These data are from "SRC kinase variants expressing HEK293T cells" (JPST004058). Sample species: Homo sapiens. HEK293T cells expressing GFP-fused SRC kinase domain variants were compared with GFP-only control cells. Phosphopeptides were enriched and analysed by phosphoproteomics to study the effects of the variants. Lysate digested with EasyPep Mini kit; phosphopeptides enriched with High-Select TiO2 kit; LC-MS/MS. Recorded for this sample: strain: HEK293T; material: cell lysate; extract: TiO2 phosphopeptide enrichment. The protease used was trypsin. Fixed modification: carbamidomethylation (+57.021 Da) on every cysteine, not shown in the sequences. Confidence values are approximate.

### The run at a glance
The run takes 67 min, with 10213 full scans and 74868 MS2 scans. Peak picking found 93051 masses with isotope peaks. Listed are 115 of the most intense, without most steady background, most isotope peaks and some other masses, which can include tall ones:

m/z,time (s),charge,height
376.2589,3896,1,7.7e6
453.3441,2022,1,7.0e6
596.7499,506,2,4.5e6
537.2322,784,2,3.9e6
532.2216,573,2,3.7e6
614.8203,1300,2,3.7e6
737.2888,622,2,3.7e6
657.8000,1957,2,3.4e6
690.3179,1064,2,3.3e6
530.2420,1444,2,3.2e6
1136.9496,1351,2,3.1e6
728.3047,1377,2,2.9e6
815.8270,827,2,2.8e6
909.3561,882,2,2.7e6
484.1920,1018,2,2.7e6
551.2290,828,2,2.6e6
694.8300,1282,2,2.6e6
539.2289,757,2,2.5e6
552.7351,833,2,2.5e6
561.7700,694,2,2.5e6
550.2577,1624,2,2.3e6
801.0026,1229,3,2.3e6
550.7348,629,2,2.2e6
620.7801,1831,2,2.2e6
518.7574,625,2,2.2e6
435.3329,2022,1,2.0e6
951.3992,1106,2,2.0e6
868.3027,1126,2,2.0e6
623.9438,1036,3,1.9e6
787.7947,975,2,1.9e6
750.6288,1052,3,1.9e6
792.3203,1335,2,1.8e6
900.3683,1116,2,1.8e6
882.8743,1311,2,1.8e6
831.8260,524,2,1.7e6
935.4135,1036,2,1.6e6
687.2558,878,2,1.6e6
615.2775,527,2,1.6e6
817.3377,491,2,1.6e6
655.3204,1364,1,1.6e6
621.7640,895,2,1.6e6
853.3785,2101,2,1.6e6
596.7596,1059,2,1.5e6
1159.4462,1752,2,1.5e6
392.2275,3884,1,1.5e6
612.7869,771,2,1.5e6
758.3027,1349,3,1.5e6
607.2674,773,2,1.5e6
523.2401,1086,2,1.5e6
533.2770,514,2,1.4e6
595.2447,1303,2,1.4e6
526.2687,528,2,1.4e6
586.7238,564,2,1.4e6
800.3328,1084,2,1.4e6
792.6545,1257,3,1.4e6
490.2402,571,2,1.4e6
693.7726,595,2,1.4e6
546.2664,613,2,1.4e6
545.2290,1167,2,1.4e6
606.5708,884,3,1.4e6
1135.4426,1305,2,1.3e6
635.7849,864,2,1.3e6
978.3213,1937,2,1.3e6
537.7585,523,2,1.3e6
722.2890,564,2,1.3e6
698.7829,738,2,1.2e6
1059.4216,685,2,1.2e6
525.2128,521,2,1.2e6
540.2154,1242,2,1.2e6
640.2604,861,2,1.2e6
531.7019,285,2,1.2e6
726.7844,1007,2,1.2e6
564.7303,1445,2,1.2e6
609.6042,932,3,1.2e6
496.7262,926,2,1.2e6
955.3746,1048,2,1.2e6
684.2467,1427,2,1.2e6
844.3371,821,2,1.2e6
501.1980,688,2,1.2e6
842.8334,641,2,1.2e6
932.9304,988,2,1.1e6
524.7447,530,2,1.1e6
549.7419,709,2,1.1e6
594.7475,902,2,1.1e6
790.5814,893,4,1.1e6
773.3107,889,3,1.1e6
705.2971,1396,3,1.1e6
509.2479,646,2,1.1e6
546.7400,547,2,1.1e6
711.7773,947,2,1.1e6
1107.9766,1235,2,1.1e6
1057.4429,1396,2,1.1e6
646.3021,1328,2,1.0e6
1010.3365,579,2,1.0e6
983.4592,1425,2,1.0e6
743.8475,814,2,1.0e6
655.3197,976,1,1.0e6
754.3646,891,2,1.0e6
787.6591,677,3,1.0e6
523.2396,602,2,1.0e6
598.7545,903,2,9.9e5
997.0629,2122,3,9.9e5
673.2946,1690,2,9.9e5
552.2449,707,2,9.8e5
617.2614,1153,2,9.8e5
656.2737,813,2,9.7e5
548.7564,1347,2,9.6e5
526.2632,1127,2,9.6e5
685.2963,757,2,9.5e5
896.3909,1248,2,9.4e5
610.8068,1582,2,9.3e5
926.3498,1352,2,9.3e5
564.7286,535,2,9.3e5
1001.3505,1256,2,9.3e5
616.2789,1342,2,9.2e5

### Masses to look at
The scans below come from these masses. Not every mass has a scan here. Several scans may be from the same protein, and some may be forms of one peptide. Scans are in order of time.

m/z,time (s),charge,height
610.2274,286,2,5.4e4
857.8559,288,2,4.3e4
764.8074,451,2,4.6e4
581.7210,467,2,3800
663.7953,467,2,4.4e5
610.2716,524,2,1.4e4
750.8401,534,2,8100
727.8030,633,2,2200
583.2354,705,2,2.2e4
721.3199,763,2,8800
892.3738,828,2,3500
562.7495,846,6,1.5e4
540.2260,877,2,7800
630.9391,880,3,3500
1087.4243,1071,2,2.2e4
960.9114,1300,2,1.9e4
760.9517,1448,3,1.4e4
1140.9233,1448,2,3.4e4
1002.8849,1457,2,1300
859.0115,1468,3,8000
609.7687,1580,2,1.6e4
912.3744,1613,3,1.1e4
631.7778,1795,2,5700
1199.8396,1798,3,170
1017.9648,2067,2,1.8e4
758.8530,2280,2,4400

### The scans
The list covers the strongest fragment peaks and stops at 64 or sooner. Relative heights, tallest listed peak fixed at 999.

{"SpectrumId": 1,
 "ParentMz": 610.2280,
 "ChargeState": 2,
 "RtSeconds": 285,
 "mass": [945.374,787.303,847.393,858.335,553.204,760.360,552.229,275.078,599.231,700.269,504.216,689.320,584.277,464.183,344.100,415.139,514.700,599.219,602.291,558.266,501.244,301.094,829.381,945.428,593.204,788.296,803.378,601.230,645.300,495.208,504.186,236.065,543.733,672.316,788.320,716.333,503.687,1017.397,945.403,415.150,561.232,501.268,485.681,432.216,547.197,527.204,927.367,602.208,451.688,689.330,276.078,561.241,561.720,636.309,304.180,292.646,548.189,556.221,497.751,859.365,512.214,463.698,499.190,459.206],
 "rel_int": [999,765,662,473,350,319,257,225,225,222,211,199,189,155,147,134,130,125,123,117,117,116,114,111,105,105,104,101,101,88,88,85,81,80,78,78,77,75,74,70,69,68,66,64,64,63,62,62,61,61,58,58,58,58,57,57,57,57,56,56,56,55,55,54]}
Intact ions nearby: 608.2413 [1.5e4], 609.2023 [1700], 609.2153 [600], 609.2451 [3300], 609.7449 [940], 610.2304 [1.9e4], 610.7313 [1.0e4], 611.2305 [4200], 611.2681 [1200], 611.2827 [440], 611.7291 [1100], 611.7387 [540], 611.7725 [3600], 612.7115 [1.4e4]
Labelled peaks:
432.216 → y3
599.219 → y4
700.269 → y5
787.303 → y6
858.335 → y7
945.374 → y8
553.204 → y9^2
275.078 → b2
501.244 → y4-H3PO4
602.291 → y5-H3PO4
689.320 → y6-H3PO4
760.360 → y7-H3PO4
847.393 → y8-H3PO4
927.367 → y8-H2O
464.183 → y8-H2O^2
504.216 → y9-H3PO4^2
344.100 → b3-H2O
415.139 → b4-H2O
561.232 → parent-H3PO4^2
601.230 → parent-H2O^2
Rank 1: NCSASTS[Phospho]QER 0.99
Protein: a variant or close relative of ADP-ribosylation factor-like protein 6-interacting protein 4 (ARL6IP4, Q66PJ3)

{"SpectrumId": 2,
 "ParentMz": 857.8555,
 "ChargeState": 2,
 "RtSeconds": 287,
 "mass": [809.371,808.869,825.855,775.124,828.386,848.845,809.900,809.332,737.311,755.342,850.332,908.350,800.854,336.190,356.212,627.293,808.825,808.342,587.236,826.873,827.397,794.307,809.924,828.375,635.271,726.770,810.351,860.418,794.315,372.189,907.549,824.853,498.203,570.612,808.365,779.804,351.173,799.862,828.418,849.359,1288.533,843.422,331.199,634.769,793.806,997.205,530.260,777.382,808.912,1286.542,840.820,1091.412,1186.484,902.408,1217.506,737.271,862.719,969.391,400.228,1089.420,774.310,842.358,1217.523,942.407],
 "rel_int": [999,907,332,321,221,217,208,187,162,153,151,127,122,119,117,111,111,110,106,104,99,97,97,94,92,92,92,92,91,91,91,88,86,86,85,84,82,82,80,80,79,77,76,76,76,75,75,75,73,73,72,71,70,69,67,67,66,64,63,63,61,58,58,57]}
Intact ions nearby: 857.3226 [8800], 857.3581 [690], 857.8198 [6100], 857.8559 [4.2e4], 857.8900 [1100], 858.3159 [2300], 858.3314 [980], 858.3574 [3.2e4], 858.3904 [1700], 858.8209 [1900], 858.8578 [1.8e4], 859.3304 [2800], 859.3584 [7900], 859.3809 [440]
Labelled peaks:
331.199 → y3
498.203 → y4
755.342 → y6
779.804 → y13^2
774.310 → b6
1089.420 → b9
1217.506 → b10
843.422 → y8-H3PO4
1286.542 → b11-H3PO4
808.869 → parent-H3PO4^2
825.855 → parent-CH4SO^2
848.845 → parent-H2O^2
809.371 → parent-H3PO4^2+i
Rank 1: RPM[Oxidation]EEDGEEKS[Phospho]PSK 0.85
Protein: Interleukin enhancer-binding factor 3 (ILF3, Q12906)

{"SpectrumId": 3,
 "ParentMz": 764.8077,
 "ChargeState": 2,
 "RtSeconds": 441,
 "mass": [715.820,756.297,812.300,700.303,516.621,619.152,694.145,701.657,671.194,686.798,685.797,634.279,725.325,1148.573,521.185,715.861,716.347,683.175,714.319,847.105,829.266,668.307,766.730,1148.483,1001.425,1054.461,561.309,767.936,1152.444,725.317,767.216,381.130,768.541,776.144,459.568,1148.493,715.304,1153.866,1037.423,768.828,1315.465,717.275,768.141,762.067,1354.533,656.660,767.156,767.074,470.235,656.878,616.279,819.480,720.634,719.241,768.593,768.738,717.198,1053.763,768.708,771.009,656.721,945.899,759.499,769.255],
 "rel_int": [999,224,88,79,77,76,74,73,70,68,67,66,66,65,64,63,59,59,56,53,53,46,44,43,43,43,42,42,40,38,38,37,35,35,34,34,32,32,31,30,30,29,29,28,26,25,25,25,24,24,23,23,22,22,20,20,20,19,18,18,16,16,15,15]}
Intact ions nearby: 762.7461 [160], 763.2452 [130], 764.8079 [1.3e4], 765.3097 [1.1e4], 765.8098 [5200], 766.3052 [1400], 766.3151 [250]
Labelled peaks:
1148.483 → y12
1315.465 → y13
381.130 → b3
812.300 → b8
1037.423 → b11
1152.444 → b12
700.303 → y7-NH3
521.185 → b5-H2O
714.319 → b8-H3PO4
1054.461 → b12-H3PO4
715.820 → parent-H3PO4^2
756.297 → parent-NH3^2
Rank 1: RGS[Phospho]ASGSEPAGDSDR 0.80
Protein: Biotin--protein ligase (HLCS, P50747), if the peptide is right

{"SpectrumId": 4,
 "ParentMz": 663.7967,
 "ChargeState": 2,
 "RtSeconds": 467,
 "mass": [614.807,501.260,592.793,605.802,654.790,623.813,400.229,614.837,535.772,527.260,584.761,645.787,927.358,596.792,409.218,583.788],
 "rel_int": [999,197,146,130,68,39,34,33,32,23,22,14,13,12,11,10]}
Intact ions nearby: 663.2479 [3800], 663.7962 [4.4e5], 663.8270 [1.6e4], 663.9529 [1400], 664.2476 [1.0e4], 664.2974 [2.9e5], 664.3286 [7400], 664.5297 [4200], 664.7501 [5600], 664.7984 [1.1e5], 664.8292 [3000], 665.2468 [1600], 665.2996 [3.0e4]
Labelled peaks:
400.229 → y3
409.218 → y7^2
501.260 → y9^2
584.761 → y10^2
927.358 → b9
535.772 → y10-H3PO4^2
614.807 → parent-H3PO4^2
654.790 → parent-H2O^2
Rank 1: GTS[Phospho]PSSSSRPQR 0.85
Protein: Nuclear pore complex protein Nup93 (NUP93, Q8N1F7)

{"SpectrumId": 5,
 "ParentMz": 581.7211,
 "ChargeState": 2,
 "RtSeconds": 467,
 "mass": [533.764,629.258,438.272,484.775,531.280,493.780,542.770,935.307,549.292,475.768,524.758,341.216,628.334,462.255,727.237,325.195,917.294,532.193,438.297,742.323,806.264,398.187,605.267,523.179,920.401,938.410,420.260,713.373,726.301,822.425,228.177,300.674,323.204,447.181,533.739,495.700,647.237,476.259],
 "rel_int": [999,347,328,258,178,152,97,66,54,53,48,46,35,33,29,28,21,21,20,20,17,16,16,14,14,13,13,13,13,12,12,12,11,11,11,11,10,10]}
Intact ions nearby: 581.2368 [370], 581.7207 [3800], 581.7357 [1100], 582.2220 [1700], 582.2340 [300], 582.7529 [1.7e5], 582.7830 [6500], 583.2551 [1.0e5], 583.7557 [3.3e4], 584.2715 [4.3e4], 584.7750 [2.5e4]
Labelled peaks:
532.193 → y3
806.264 → y5
935.307 → y6
917.294 → y6-H2O
523.179 → y7-H2O^2
Rank 1: VQECNY[Phospho]NR 0.90
Protein: Plakophilin-4 (PKP4, Q99569)

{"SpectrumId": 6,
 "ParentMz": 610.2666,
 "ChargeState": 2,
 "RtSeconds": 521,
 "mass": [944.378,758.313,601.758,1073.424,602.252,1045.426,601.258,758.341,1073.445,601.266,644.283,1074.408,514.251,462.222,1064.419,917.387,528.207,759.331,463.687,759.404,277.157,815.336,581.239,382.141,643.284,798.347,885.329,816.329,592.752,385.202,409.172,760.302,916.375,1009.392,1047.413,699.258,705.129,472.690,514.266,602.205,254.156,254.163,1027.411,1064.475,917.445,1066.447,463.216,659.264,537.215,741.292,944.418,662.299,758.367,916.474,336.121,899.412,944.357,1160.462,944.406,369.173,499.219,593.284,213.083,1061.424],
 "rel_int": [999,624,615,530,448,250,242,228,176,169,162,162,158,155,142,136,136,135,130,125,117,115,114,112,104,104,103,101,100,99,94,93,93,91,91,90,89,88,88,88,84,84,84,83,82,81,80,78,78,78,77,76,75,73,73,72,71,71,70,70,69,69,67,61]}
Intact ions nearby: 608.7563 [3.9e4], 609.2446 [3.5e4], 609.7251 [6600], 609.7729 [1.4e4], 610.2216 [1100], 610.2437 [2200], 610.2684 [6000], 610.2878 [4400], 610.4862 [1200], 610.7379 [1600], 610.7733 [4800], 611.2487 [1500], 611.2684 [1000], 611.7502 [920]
Labelled peaks:
462.222 → y4
254.163 → b2
385.202 → b3
514.251 → b4
643.284 → b5
758.313 → b6
815.336 → b7
944.378 → b8
472.690 → b8^2
1073.424 → b9
537.215 → b9^2
409.172 → y7-H2O^2
1045.426 → y9-H2O
741.292 → b6-NH3
463.687 → b8-H2O^2
528.207 → b9-H2O^2
601.258 → parent-H2O^2
601.758 → parent-NH3^2
Rank 1: RPMEEDGEEK 0.99
Protein: Interleukin enhancer-binding factor 3 (ILF3, Q12906)

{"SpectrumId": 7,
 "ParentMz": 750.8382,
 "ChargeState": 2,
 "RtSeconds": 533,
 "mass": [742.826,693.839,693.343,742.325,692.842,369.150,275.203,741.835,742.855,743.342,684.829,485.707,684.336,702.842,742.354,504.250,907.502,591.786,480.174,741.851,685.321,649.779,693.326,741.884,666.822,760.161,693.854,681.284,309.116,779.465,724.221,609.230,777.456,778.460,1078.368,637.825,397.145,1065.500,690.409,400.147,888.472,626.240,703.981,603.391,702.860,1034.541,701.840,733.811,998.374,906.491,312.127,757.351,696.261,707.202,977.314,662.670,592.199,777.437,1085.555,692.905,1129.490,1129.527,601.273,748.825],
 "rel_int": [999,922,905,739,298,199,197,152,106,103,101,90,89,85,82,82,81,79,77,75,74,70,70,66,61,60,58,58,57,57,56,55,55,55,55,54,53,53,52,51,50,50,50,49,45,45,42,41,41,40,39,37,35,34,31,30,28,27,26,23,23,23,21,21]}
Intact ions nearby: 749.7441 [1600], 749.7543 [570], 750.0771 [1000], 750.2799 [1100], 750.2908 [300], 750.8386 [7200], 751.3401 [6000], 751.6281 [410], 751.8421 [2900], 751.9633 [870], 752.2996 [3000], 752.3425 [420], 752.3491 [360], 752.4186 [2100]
Labelled peaks:
275.203 → y2
603.391 → y5
690.409 → y6
777.437 → y7
906.491 → y8
1034.541 → y9
601.273 → y10^2
724.221 → b6
888.472 → y8-H2O
649.779 → y11-NH3^2
637.825 → y12-H3PO4^2
369.150 → b4-H3PO4
626.240 → b6-H3PO4
707.202 → b6-NH3
701.840 → parent-H3PO4^2
741.835 → parent-H2O^2
742.325 → parent-NH3^2
742.826 → parent-NH3^2+i
Rank 1: QGNS[Phospho]QESSNTIKK 0.99
Protein: Fanconi anemia group J protein (BRIP1, Q9BX63)

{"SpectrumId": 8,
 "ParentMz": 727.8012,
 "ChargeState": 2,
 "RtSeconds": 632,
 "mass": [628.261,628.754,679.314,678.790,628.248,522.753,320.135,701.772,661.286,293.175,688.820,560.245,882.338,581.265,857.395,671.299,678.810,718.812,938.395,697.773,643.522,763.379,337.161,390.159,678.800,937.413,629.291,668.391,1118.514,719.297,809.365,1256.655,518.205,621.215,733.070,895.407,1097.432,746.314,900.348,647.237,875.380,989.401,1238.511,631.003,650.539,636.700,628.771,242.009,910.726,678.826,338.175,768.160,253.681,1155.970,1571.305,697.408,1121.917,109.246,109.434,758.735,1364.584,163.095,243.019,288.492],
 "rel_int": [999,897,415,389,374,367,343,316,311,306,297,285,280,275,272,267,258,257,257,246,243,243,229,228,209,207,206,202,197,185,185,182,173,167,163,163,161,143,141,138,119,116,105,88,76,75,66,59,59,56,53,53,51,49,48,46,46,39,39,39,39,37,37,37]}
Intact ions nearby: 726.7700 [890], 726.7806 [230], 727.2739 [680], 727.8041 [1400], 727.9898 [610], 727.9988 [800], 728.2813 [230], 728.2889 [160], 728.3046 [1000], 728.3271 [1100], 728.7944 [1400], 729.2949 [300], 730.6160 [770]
Labelled peaks:
518.205 → y3
647.237 → y4
746.314 → y5
989.401 → y7
628.248 → y9^2
337.161 → b3
937.413 → b8
320.135 → b3-NH3
678.810 → parent-H3PO4^2
719.297 → parent-NH3^2
679.314 → parent-H3PO4^2+i
Rank 1: AQHEDQVEQY[Phospho]K 0.99
Protein: Prelamin-A/C (LMNA, P02545)

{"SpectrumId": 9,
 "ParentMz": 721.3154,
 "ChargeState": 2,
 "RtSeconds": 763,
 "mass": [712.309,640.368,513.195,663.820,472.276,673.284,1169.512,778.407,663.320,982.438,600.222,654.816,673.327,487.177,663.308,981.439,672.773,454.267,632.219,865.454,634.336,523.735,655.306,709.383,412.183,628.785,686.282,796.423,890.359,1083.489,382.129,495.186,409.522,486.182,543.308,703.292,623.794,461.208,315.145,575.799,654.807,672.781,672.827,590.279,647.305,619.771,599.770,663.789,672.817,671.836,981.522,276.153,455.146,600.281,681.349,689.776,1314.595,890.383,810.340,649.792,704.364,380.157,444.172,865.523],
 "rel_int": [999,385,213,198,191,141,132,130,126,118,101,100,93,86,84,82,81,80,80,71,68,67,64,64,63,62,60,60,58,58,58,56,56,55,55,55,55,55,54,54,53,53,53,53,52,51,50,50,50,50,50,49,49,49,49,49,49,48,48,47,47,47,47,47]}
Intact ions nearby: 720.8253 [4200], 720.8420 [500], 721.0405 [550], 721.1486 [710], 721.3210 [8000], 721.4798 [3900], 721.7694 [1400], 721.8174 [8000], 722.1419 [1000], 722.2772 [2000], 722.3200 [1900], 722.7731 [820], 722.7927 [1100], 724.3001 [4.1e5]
Labelled peaks:
276.153 → y2
472.276 → y4
543.308 → y5
640.368 → y6
981.439 → y9
1169.512 → y11
628.785 → y12^2
461.208 → b5
454.267 → y4-H2O
709.383 → y7-H3PO4
796.423 → y8-H3PO4
619.771 → y12-H2O^2
444.172 → b5-NH3
712.309 → parent-H2O^2
Rank 1: QGSSTSSS[Phospho]PAPVEK 0.85 / QGSSTSS[Phospho]SPAPVEK 0.10
Protein: Protein MON2 homolog (MON2, Q7Z3U7)

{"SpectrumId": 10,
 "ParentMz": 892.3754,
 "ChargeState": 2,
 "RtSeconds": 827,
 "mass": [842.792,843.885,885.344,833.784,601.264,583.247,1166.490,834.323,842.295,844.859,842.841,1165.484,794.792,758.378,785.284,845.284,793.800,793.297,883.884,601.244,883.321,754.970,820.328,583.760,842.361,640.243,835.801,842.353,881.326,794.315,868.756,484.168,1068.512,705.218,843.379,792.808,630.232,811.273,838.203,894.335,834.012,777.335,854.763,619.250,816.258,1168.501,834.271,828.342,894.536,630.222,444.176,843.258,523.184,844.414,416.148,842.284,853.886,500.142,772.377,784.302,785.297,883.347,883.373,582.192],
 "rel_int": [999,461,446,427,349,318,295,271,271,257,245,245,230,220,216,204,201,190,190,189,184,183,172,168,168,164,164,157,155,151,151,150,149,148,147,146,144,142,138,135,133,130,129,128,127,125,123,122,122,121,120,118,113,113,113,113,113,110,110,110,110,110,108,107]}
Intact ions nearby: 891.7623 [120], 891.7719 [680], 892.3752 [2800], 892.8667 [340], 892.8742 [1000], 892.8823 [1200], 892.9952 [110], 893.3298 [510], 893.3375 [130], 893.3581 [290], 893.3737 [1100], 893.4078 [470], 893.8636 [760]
Labelled peaks:
758.378 → y6
1165.484 → y9
583.247 → y9^2
777.335 → y13^2
619.250 → b6
601.244 → b6-H2O
843.379 → parent-H3PO4^2
883.373 → parent-H2O^2
1166.490 → y9+i
Rank 1: TEDSSVPET[Phospho]PDNERK 0.60
Protein: SWI/SNF-related matrix-associated actin-dependent regulator of chromatin subfamily A containing DEAD/H box 1 (SMARCAD1, Q9H4L7), if the peptide is right

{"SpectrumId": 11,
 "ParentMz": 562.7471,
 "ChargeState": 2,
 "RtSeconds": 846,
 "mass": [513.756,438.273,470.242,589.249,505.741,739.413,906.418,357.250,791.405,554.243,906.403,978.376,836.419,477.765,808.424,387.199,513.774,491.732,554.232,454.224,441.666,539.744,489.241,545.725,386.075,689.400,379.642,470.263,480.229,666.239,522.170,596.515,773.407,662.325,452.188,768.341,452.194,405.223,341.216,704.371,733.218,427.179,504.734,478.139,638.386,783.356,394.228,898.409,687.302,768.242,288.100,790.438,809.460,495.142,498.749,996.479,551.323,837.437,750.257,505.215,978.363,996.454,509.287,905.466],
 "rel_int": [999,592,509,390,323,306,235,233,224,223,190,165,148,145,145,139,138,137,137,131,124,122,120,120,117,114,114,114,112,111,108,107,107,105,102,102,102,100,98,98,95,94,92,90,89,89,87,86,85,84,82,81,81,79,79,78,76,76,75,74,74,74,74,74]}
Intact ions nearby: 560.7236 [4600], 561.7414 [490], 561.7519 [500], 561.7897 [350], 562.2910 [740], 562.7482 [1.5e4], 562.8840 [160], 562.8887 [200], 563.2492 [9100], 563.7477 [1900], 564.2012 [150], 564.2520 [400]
Labelled peaks:
357.250 → y3
551.323 → y5
739.413 → y7
906.403 → y8
386.075 → b3
768.242 → b7
978.376 → b9
808.424 → y8-H3PO4
470.242 → y9-H3PO4^2
288.100 → b3-H3PO4
513.756 → parent-H3PO4^2
554.232 → parent-NH3^2
405.223 → internal GHPI
Rank 1: SMS[Phospho]TSGHPIK 0.95
Protein: Serine/threonine-protein kinase MARK1 (MARK1, Q9P0L2)

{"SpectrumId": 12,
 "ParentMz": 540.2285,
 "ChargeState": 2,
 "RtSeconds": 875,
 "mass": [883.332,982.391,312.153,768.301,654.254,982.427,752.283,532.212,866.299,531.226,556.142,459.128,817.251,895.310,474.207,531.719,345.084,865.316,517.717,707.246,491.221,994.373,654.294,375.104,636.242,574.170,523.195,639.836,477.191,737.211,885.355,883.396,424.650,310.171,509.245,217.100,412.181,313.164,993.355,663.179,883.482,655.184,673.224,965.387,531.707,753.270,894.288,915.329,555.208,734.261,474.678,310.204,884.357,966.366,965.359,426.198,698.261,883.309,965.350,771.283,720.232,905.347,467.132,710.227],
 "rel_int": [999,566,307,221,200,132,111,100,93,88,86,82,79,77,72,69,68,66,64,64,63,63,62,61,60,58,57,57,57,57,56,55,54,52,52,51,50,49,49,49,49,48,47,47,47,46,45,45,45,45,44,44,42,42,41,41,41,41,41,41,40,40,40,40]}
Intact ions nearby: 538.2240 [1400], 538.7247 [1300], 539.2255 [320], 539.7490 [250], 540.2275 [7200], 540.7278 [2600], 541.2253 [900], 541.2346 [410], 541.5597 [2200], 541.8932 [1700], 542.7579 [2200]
Labelled peaks:
310.171 → y2
654.254 → y4
768.301 → y5
883.332 → y6
982.391 → y7
312.153 → b3
426.198 → b4
636.242 → y4-H2O
865.316 → y6-H2O
866.299 → y6-NH3
965.359 → y7-NH3
509.245 → b5-H2O
915.329 → b7-H2O
531.226 → parent-H2O^2
531.707 → parent-NH3^2
345.084 → internal TY[Phospho]
459.128 → internal NTY[Phospho]
966.366 → y7-NH3+i
Rank 1: PVDNTY[Phospho]YK 0.80 / PVDNTYY[Phospho]K 0.20
Protein: Targeting protein for Xklp2 (TPX2, Q9ULW0)

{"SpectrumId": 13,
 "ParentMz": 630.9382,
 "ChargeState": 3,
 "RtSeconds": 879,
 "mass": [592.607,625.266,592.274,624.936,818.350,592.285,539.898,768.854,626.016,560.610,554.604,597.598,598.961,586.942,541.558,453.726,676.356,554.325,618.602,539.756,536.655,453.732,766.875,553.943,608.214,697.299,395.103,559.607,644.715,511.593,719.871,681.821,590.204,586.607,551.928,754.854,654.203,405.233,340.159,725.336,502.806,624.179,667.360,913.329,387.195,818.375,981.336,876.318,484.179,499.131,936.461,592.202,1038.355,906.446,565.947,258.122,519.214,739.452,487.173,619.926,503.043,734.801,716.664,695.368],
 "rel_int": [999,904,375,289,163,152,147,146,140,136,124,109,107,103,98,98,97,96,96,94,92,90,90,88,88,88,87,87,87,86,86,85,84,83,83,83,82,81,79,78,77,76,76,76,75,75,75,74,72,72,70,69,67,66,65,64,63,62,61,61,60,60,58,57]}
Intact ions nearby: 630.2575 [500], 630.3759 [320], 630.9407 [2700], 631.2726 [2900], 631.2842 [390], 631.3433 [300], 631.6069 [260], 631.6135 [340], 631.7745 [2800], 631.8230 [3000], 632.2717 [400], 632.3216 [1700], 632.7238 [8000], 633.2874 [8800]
Labelled peaks:
739.452 → y6
906.446 → y7
453.726 → y7^2
539.756 → y9^2
681.821 → y12-H3PO4^2
725.336 → y13-H3PO4^2
768.854 → y14-H3PO4^2
484.179 → b9-H2O^2
697.299 → b13-H3PO4^2
624.936 → parent-H2O^3
625.266 → parent-NH3^3
Rank 1: QQSSS[Phospho]SKGDS[Phospho]PELKPR 0.40 / QQSSSS[Phospho]KGDS[Phospho]PELKPR 0.40 / QQSS[Phospho]SSKGDS[Phospho]PELKPR 0.05
Protein: Disabled homolog 2-interacting protein (DAB2IP, Q5VWQ8)

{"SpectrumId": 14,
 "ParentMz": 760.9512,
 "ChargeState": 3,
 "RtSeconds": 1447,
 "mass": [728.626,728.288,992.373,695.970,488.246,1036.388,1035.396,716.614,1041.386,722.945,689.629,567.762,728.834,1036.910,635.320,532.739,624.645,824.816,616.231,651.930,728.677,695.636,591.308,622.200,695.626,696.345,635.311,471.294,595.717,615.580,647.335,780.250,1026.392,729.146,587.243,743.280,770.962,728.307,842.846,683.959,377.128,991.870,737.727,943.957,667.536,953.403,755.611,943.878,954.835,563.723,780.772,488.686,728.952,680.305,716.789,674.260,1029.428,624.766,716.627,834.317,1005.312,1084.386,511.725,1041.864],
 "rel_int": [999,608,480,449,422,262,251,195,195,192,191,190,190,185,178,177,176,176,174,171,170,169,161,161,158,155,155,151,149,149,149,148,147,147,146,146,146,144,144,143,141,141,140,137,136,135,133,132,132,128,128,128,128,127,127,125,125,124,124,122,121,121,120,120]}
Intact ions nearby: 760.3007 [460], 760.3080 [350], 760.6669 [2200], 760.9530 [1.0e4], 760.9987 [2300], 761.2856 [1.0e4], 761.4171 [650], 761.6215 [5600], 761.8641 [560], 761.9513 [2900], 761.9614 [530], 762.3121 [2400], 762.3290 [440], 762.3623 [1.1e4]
Labelled peaks:
488.246 → y4
635.311 → y5
595.717 → y10^2
1084.386 → y18^2
488.686 → b8^2
780.250 → b13^2
991.870 → y17-H3PO4^2
1035.396 → y18-H3PO4^2
616.231 → b11-H3PO4^2
728.288 → parent-H3PO4^3
728.626 → parent-H3PO4^3+i
Rank 1: LSSSDRY[Phospho]SDAS[Phospho]DDSFSEPR 0.15 / LSSS[Phospho]DRYSDAS[Phospho]DDSFSEPR 0.10 / LSSSDRYS[Phospho]DAS[Phospho]DDSFSEPR 0.10 / LSS[Phospho]SDRYSDAS[Phospho]DDSFSEPR 0.10
Protein: CTP synthase 2 (CTPS2, Q9NRF8), if the peptide is right

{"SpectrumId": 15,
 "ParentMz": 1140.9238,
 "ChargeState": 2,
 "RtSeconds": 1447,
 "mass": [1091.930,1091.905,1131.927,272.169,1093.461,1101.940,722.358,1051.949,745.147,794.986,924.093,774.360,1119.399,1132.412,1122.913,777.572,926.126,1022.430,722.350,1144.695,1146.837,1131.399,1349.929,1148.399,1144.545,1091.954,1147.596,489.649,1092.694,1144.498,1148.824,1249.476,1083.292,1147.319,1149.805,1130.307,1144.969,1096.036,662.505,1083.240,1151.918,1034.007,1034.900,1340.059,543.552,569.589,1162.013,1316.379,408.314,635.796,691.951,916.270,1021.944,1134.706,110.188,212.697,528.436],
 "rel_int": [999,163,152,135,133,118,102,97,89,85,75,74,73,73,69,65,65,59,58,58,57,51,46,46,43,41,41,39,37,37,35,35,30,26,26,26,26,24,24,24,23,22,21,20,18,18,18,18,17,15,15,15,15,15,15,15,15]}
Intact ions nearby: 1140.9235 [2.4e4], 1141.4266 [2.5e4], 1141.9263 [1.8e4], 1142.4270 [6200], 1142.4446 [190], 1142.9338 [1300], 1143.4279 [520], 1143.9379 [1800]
Labelled peaks:
272.169 → y2
722.350 → y6
1119.399 → y9
1091.930 → parent-H3PO4^2
1131.927 → parent-H2O^2
1132.412 → parent-NH3^2
Rank 1: LSSSDRY[Phospho]SDAS[Phospho]DDSFSEPR 0.10 / LS[Phospho]SSDRYSDAS[Phospho]DDSFSEPR 0.05 / LSSS[Phospho]DRYSDAS[Phospho]DDSFSEPR 0.05 / LSSSDRYS[Phospho]DAS[Phospho]DDSFSEPR 0.05
Protein: CTP synthase 2 (CTPS2, Q9NRF8), if the peptide is right

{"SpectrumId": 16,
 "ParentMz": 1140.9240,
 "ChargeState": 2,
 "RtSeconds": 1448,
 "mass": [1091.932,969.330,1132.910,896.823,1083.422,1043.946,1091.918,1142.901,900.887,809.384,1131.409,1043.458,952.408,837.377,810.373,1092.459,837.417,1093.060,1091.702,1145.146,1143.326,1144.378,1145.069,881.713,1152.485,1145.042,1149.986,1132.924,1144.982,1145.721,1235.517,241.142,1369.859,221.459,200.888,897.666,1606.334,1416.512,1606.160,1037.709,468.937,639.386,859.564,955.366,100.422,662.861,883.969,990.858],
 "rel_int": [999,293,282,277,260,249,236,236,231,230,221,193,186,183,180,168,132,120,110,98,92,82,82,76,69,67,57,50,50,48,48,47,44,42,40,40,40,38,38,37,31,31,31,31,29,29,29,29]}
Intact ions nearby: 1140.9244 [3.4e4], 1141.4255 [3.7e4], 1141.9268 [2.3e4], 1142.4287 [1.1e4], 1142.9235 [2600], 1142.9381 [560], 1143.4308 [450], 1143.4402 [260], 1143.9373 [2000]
Labelled peaks:
837.377 → y7
952.408 → y8
1092.459 → y10-H3PO4
1091.932 → parent-H3PO4^2
Rank 1: LSSSDRY[Phospho]SDAS[Phospho]DDSFSEPR 0.15 / LSSSDRYS[Phospho]DAS[Phospho]DDSFSEPR 0.10 / LSSS[Phospho]DRYSDAS[Phospho]DDSFSEPR 0.10 / LS[Phospho]SSDRYSDAS[Phospho]DDSFSEPR 0.10
Protein: CTP synthase 2 (CTPS2, Q9NRF8), if the peptide is right

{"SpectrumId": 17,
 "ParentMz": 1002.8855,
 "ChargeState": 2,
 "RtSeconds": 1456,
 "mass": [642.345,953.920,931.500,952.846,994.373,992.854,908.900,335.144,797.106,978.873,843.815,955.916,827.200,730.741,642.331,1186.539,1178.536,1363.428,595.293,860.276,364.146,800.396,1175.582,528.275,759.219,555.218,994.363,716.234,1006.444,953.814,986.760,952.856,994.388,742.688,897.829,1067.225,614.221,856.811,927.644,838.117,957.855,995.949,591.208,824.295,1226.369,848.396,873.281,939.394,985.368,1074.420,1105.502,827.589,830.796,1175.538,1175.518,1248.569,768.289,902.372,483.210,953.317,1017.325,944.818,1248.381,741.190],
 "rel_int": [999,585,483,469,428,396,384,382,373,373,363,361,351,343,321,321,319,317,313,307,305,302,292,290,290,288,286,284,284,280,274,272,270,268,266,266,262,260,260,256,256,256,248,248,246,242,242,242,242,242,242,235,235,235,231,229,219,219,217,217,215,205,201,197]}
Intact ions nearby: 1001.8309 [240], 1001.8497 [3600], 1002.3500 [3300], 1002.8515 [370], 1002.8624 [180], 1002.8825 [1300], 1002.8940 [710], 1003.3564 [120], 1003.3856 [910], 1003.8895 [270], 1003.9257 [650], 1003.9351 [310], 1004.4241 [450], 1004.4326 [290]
Labelled peaks:
335.144 → y2
642.345 → y5
800.396 → y7
1175.538 → y11
1363.428 → b14
741.190 → b7-H2O
994.373 → parent-NH3^2
Rank 1: GNSSMDS[Phospho]AAGCSGTPPICR 0.40 / GNSS[Phospho]MDSAAGCSGTPPICR 0.15
Protein: Neurofibromin (NF1, P21359), if the peptide is right

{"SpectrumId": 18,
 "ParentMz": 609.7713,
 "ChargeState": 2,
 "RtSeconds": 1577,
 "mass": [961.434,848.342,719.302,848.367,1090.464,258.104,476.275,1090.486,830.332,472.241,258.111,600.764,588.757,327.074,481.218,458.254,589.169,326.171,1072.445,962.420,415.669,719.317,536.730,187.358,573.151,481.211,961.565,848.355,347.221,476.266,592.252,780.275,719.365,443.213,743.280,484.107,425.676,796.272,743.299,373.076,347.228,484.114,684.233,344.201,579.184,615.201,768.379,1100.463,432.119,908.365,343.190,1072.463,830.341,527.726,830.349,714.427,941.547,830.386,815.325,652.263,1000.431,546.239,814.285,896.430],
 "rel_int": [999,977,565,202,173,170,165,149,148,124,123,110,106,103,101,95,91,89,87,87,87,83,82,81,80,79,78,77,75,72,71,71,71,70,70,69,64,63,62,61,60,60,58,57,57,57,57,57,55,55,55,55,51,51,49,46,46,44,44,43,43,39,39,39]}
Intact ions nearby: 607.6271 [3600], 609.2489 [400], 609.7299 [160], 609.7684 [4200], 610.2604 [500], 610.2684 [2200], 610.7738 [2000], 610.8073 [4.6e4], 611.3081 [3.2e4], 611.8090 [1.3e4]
Labelled peaks:
347.228 → y3
476.275 → y4
719.302 → y5
848.342 → y6
961.434 → y7
481.218 → y7^2
1090.464 → y8
258.111 → b3
458.254 → y4-H2O
830.332 → y6-H2O
415.669 → y6-H2O^2
1072.463 → y8-H2O
536.730 → y8-H2O^2
600.764 → parent-H2O^2
443.213 → internal AELE
Rank 1: GAELEY[Phospho]ESLK 0.99
Protein: Unconventional myosin-Va (MYO5A, Q9Y4I1)

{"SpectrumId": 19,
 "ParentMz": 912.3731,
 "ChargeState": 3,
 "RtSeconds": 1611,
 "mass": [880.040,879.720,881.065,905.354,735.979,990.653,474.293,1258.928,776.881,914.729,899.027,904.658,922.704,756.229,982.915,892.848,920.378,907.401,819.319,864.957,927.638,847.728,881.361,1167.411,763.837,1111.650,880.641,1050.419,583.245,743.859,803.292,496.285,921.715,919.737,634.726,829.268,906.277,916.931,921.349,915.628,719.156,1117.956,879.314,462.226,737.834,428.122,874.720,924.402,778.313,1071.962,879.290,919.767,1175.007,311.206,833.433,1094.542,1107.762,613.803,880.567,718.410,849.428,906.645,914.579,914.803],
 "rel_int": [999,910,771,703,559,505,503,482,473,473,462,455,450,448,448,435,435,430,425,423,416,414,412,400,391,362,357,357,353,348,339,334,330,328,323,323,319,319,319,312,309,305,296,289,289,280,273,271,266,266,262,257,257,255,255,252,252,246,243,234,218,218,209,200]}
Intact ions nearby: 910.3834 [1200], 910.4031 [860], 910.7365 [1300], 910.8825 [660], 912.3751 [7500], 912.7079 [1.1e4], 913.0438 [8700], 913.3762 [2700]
Labelled peaks:
718.410 → y6
833.433 → y7
1094.542 → y9
583.245 → b5
879.290 → b7
634.726 → b10^2
311.206 → b3-H3PO4
879.720 → parent-H3PO4^3
Rank 1: KLS[Phospho]SSS[Phospho]EPYEEDEFNDDQSIKK 0.25 / KLS[Phospho]S[Phospho]SSEPYEEDEFNDDQSIKK 0.15 / KLS[Phospho]SS[Phospho]SEPYEEDEFNDDQSIKK 0.10 / KLSS[Phospho]SS[Phospho]EPYEEDEFNDDQSIKK 0.10
Protein: SWI/SNF-related matrix-associated actin-dependent regulator of chromatin subfamily A containing DEAD/H box 1 (SMARCAD1, Q9H4L7), if the peptide is right

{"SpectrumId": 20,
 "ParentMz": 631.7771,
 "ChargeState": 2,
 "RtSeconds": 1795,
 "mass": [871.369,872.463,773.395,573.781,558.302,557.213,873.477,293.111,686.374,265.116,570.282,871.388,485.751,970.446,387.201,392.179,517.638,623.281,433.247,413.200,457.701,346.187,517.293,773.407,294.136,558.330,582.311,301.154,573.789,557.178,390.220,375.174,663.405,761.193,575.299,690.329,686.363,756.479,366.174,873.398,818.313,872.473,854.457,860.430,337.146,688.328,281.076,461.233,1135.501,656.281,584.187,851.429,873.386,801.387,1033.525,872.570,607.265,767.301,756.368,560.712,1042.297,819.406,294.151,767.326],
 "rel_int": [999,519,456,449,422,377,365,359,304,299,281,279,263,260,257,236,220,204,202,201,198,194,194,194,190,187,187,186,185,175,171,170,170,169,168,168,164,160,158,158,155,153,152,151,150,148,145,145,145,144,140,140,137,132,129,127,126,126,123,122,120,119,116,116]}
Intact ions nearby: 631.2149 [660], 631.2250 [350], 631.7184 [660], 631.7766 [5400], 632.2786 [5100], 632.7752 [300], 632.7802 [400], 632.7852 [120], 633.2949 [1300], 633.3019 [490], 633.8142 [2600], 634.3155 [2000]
Labelled peaks:
390.220 → y3
557.213 → y4
656.281 → y5
871.369 → y7
970.446 → y8
293.111 → b2
392.179 → b3
607.265 → b5
558.302 → y5-H3PO4
686.363 → y6-H3PO4
767.301 → y6-NH3
773.395 → y7-H3PO4
387.201 → y7-H3PO4^2
872.463 → y8-H3PO4
688.328 → b6-H2O
265.116 → a2
Rank 1: EYVSQVS[Phospho]WGK 0.99
Protein: Coiled-coil domain-containing protein 8 (CCDC8, Q9H0W5)

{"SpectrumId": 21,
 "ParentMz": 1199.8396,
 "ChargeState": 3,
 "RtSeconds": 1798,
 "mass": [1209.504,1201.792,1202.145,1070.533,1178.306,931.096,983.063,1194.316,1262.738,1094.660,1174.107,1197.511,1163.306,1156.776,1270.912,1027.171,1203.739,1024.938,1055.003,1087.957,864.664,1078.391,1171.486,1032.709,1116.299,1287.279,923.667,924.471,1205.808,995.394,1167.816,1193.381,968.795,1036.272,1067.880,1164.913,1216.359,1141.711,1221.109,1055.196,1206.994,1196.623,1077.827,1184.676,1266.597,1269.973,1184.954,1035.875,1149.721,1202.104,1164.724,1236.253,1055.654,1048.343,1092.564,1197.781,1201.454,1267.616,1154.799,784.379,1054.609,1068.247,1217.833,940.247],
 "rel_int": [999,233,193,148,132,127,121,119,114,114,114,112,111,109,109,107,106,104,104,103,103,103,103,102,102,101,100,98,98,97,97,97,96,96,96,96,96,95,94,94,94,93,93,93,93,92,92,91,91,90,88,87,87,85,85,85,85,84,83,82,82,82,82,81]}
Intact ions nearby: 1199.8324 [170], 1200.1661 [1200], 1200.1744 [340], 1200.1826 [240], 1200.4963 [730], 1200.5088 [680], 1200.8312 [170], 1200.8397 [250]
Labelled peaks: no assignments
Rank 1: unknown

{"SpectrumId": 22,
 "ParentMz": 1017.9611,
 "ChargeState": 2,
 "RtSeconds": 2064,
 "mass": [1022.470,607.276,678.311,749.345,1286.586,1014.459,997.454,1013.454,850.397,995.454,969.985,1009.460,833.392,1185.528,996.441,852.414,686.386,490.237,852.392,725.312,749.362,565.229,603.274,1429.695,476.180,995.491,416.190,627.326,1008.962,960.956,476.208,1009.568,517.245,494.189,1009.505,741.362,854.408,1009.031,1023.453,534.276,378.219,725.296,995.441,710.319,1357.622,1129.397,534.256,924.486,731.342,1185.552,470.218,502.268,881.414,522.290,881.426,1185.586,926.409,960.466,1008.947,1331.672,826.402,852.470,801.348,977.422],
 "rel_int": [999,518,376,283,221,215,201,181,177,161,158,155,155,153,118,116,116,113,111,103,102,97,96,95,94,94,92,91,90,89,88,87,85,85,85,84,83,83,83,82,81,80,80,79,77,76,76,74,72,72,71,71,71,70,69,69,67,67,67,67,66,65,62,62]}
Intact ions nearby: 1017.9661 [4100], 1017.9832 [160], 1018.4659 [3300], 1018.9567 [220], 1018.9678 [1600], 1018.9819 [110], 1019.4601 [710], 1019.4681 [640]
Labelled peaks:
725.296 → y6
1022.470 → y9
1185.528 → y10
1286.586 → y11
1357.622 → y12
881.414 → y16^2
494.189 → b5
607.276 → b6
678.311 → b7
749.345 → b8
850.397 → b9
1013.454 → b10
627.326 → y6-H3PO4
924.486 → y9-H3PO4
476.180 → b5-H2O
731.342 → b8-H2O
995.441 → b10-H2O
1008.962 → parent-H2O^2
1009.460 → parent-NH3^2
1014.459 → b10+i
Rank 1: GSEGYLAATYPTVGQTS[Phospho]PR 0.80 / GSEGYLAATYPTVGQT[Phospho]SPR 0.10
Protein: Neurofibromin (NF1, P21359)

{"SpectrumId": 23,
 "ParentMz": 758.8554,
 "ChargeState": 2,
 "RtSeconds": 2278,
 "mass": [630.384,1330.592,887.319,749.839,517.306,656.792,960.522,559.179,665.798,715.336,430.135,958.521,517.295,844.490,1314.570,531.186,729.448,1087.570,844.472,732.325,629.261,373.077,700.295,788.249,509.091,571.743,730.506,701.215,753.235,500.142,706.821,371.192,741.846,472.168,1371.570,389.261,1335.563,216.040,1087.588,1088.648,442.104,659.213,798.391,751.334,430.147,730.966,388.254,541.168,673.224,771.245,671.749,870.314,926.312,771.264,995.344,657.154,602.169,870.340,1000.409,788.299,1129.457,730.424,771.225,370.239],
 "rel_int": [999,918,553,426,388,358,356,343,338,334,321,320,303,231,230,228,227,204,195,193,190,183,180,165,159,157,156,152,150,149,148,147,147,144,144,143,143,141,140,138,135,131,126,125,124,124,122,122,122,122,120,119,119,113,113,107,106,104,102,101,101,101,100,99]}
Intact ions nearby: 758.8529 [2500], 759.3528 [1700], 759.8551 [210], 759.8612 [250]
Labelled peaks:
388.254 → y3
517.295 → y4
630.384 → y5
729.448 → y6
844.472 → y7
958.521 → y8
1087.570 → y9
1330.592 → y10
665.798 → y10^2
715.336 → y11^2
430.135 → b3
559.179 → b4
673.224 → b5
788.249 → b6
887.319 → b7
1000.409 → b8
1129.457 → b9
656.792 → y10-H2O^2
706.821 → y11-NH3^2
541.168 → b4-H2O
771.225 → b6-NH3
531.186 → a4
749.839 → parent-H2O^2
371.192 → internal LEQ
373.077 → internal Y[Phospho]E
Rank 1: SVY[Phospho]ENDVLEQLK 0.99
Protein: Regulation of nuclear pre-mRNA domain-containing protein 1A (RPRD1A, Q96P16)

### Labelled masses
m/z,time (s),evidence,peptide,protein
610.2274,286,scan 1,NCSASTS[Phospho]QER,a variant or close relative of ARL6IP4
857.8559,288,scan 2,RPM[Oxidation]EEDGEEKS[Phospho]PSK,ILF3
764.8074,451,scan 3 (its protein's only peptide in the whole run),RGS[Phospho]ASGSEPAGDSDR (uncertain),"HLCS, if the peptide is right (rests on one peptide)"
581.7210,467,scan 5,VQECNY[Phospho]NR,PKP4
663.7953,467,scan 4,GTS[Phospho]PSSSSRPQR,NUP93
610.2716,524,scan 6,RPMEEDGEEK,ILF3
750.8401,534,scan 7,QGNS[Phospho]QESSNTIKK,BRIP1
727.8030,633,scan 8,AQHEDQVEQY[Phospho]K,LMNA
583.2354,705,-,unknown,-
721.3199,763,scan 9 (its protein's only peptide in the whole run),QGSSTSSS[Phospho]PAPVEK (site uncertain),MON2 (rests on one peptide)
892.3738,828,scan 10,TEDSSVPET[Phospho]PDNERK (uncertain),"SMARCAD1, if the peptide is right"
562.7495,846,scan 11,SMS[Phospho]TSGHPIK,MARK1
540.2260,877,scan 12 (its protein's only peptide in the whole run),PVDNTY[Phospho]YK (site uncertain),TPX2 (rests on one peptide)
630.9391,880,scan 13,QQSSS[Phospho]SKGDS[Phospho]PELKPR (site uncertain),DAB2IP
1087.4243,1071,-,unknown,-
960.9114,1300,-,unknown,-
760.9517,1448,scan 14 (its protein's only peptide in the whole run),LSSSDRY[Phospho]SDAS[Phospho]DDSFSEPR (only a guess),"CTPS2, if the peptide is right (rests on one peptide)"
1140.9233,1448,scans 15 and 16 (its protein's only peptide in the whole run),LSSSDRY[Phospho]SDAS[Phospho]DDSFSEPR (only a guess),"CTPS2, if the peptide is right (rests on one peptide)"
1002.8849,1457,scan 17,GNSSMDS[Phospho]AAGCSGTPPICR (only a guess),"NF1, if the peptide is right"
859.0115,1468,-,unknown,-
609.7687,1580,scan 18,GAELEY[Phospho]ESLK,MYO5A
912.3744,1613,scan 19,KLS[Phospho]SSS[Phospho]EPYEEDEFNDDQSIKK (only a guess),"SMARCAD1, if the peptide is right"
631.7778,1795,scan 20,EYVSQVS[Phospho]WGK,CCDC8
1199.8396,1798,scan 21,unknown,-
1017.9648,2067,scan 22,GSEGYLAATYPTVGQTS[Phospho]PR (site uncertain),NF1
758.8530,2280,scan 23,SVY[Phospho]ENDVLEQLK,RPRD1A

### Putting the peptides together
- Scans 2 and 6: 2 peptides of Interleukin enhancer-binding factor 3 (ILF3, Q12906). These scans cover residues 372-385 of its 894 residues.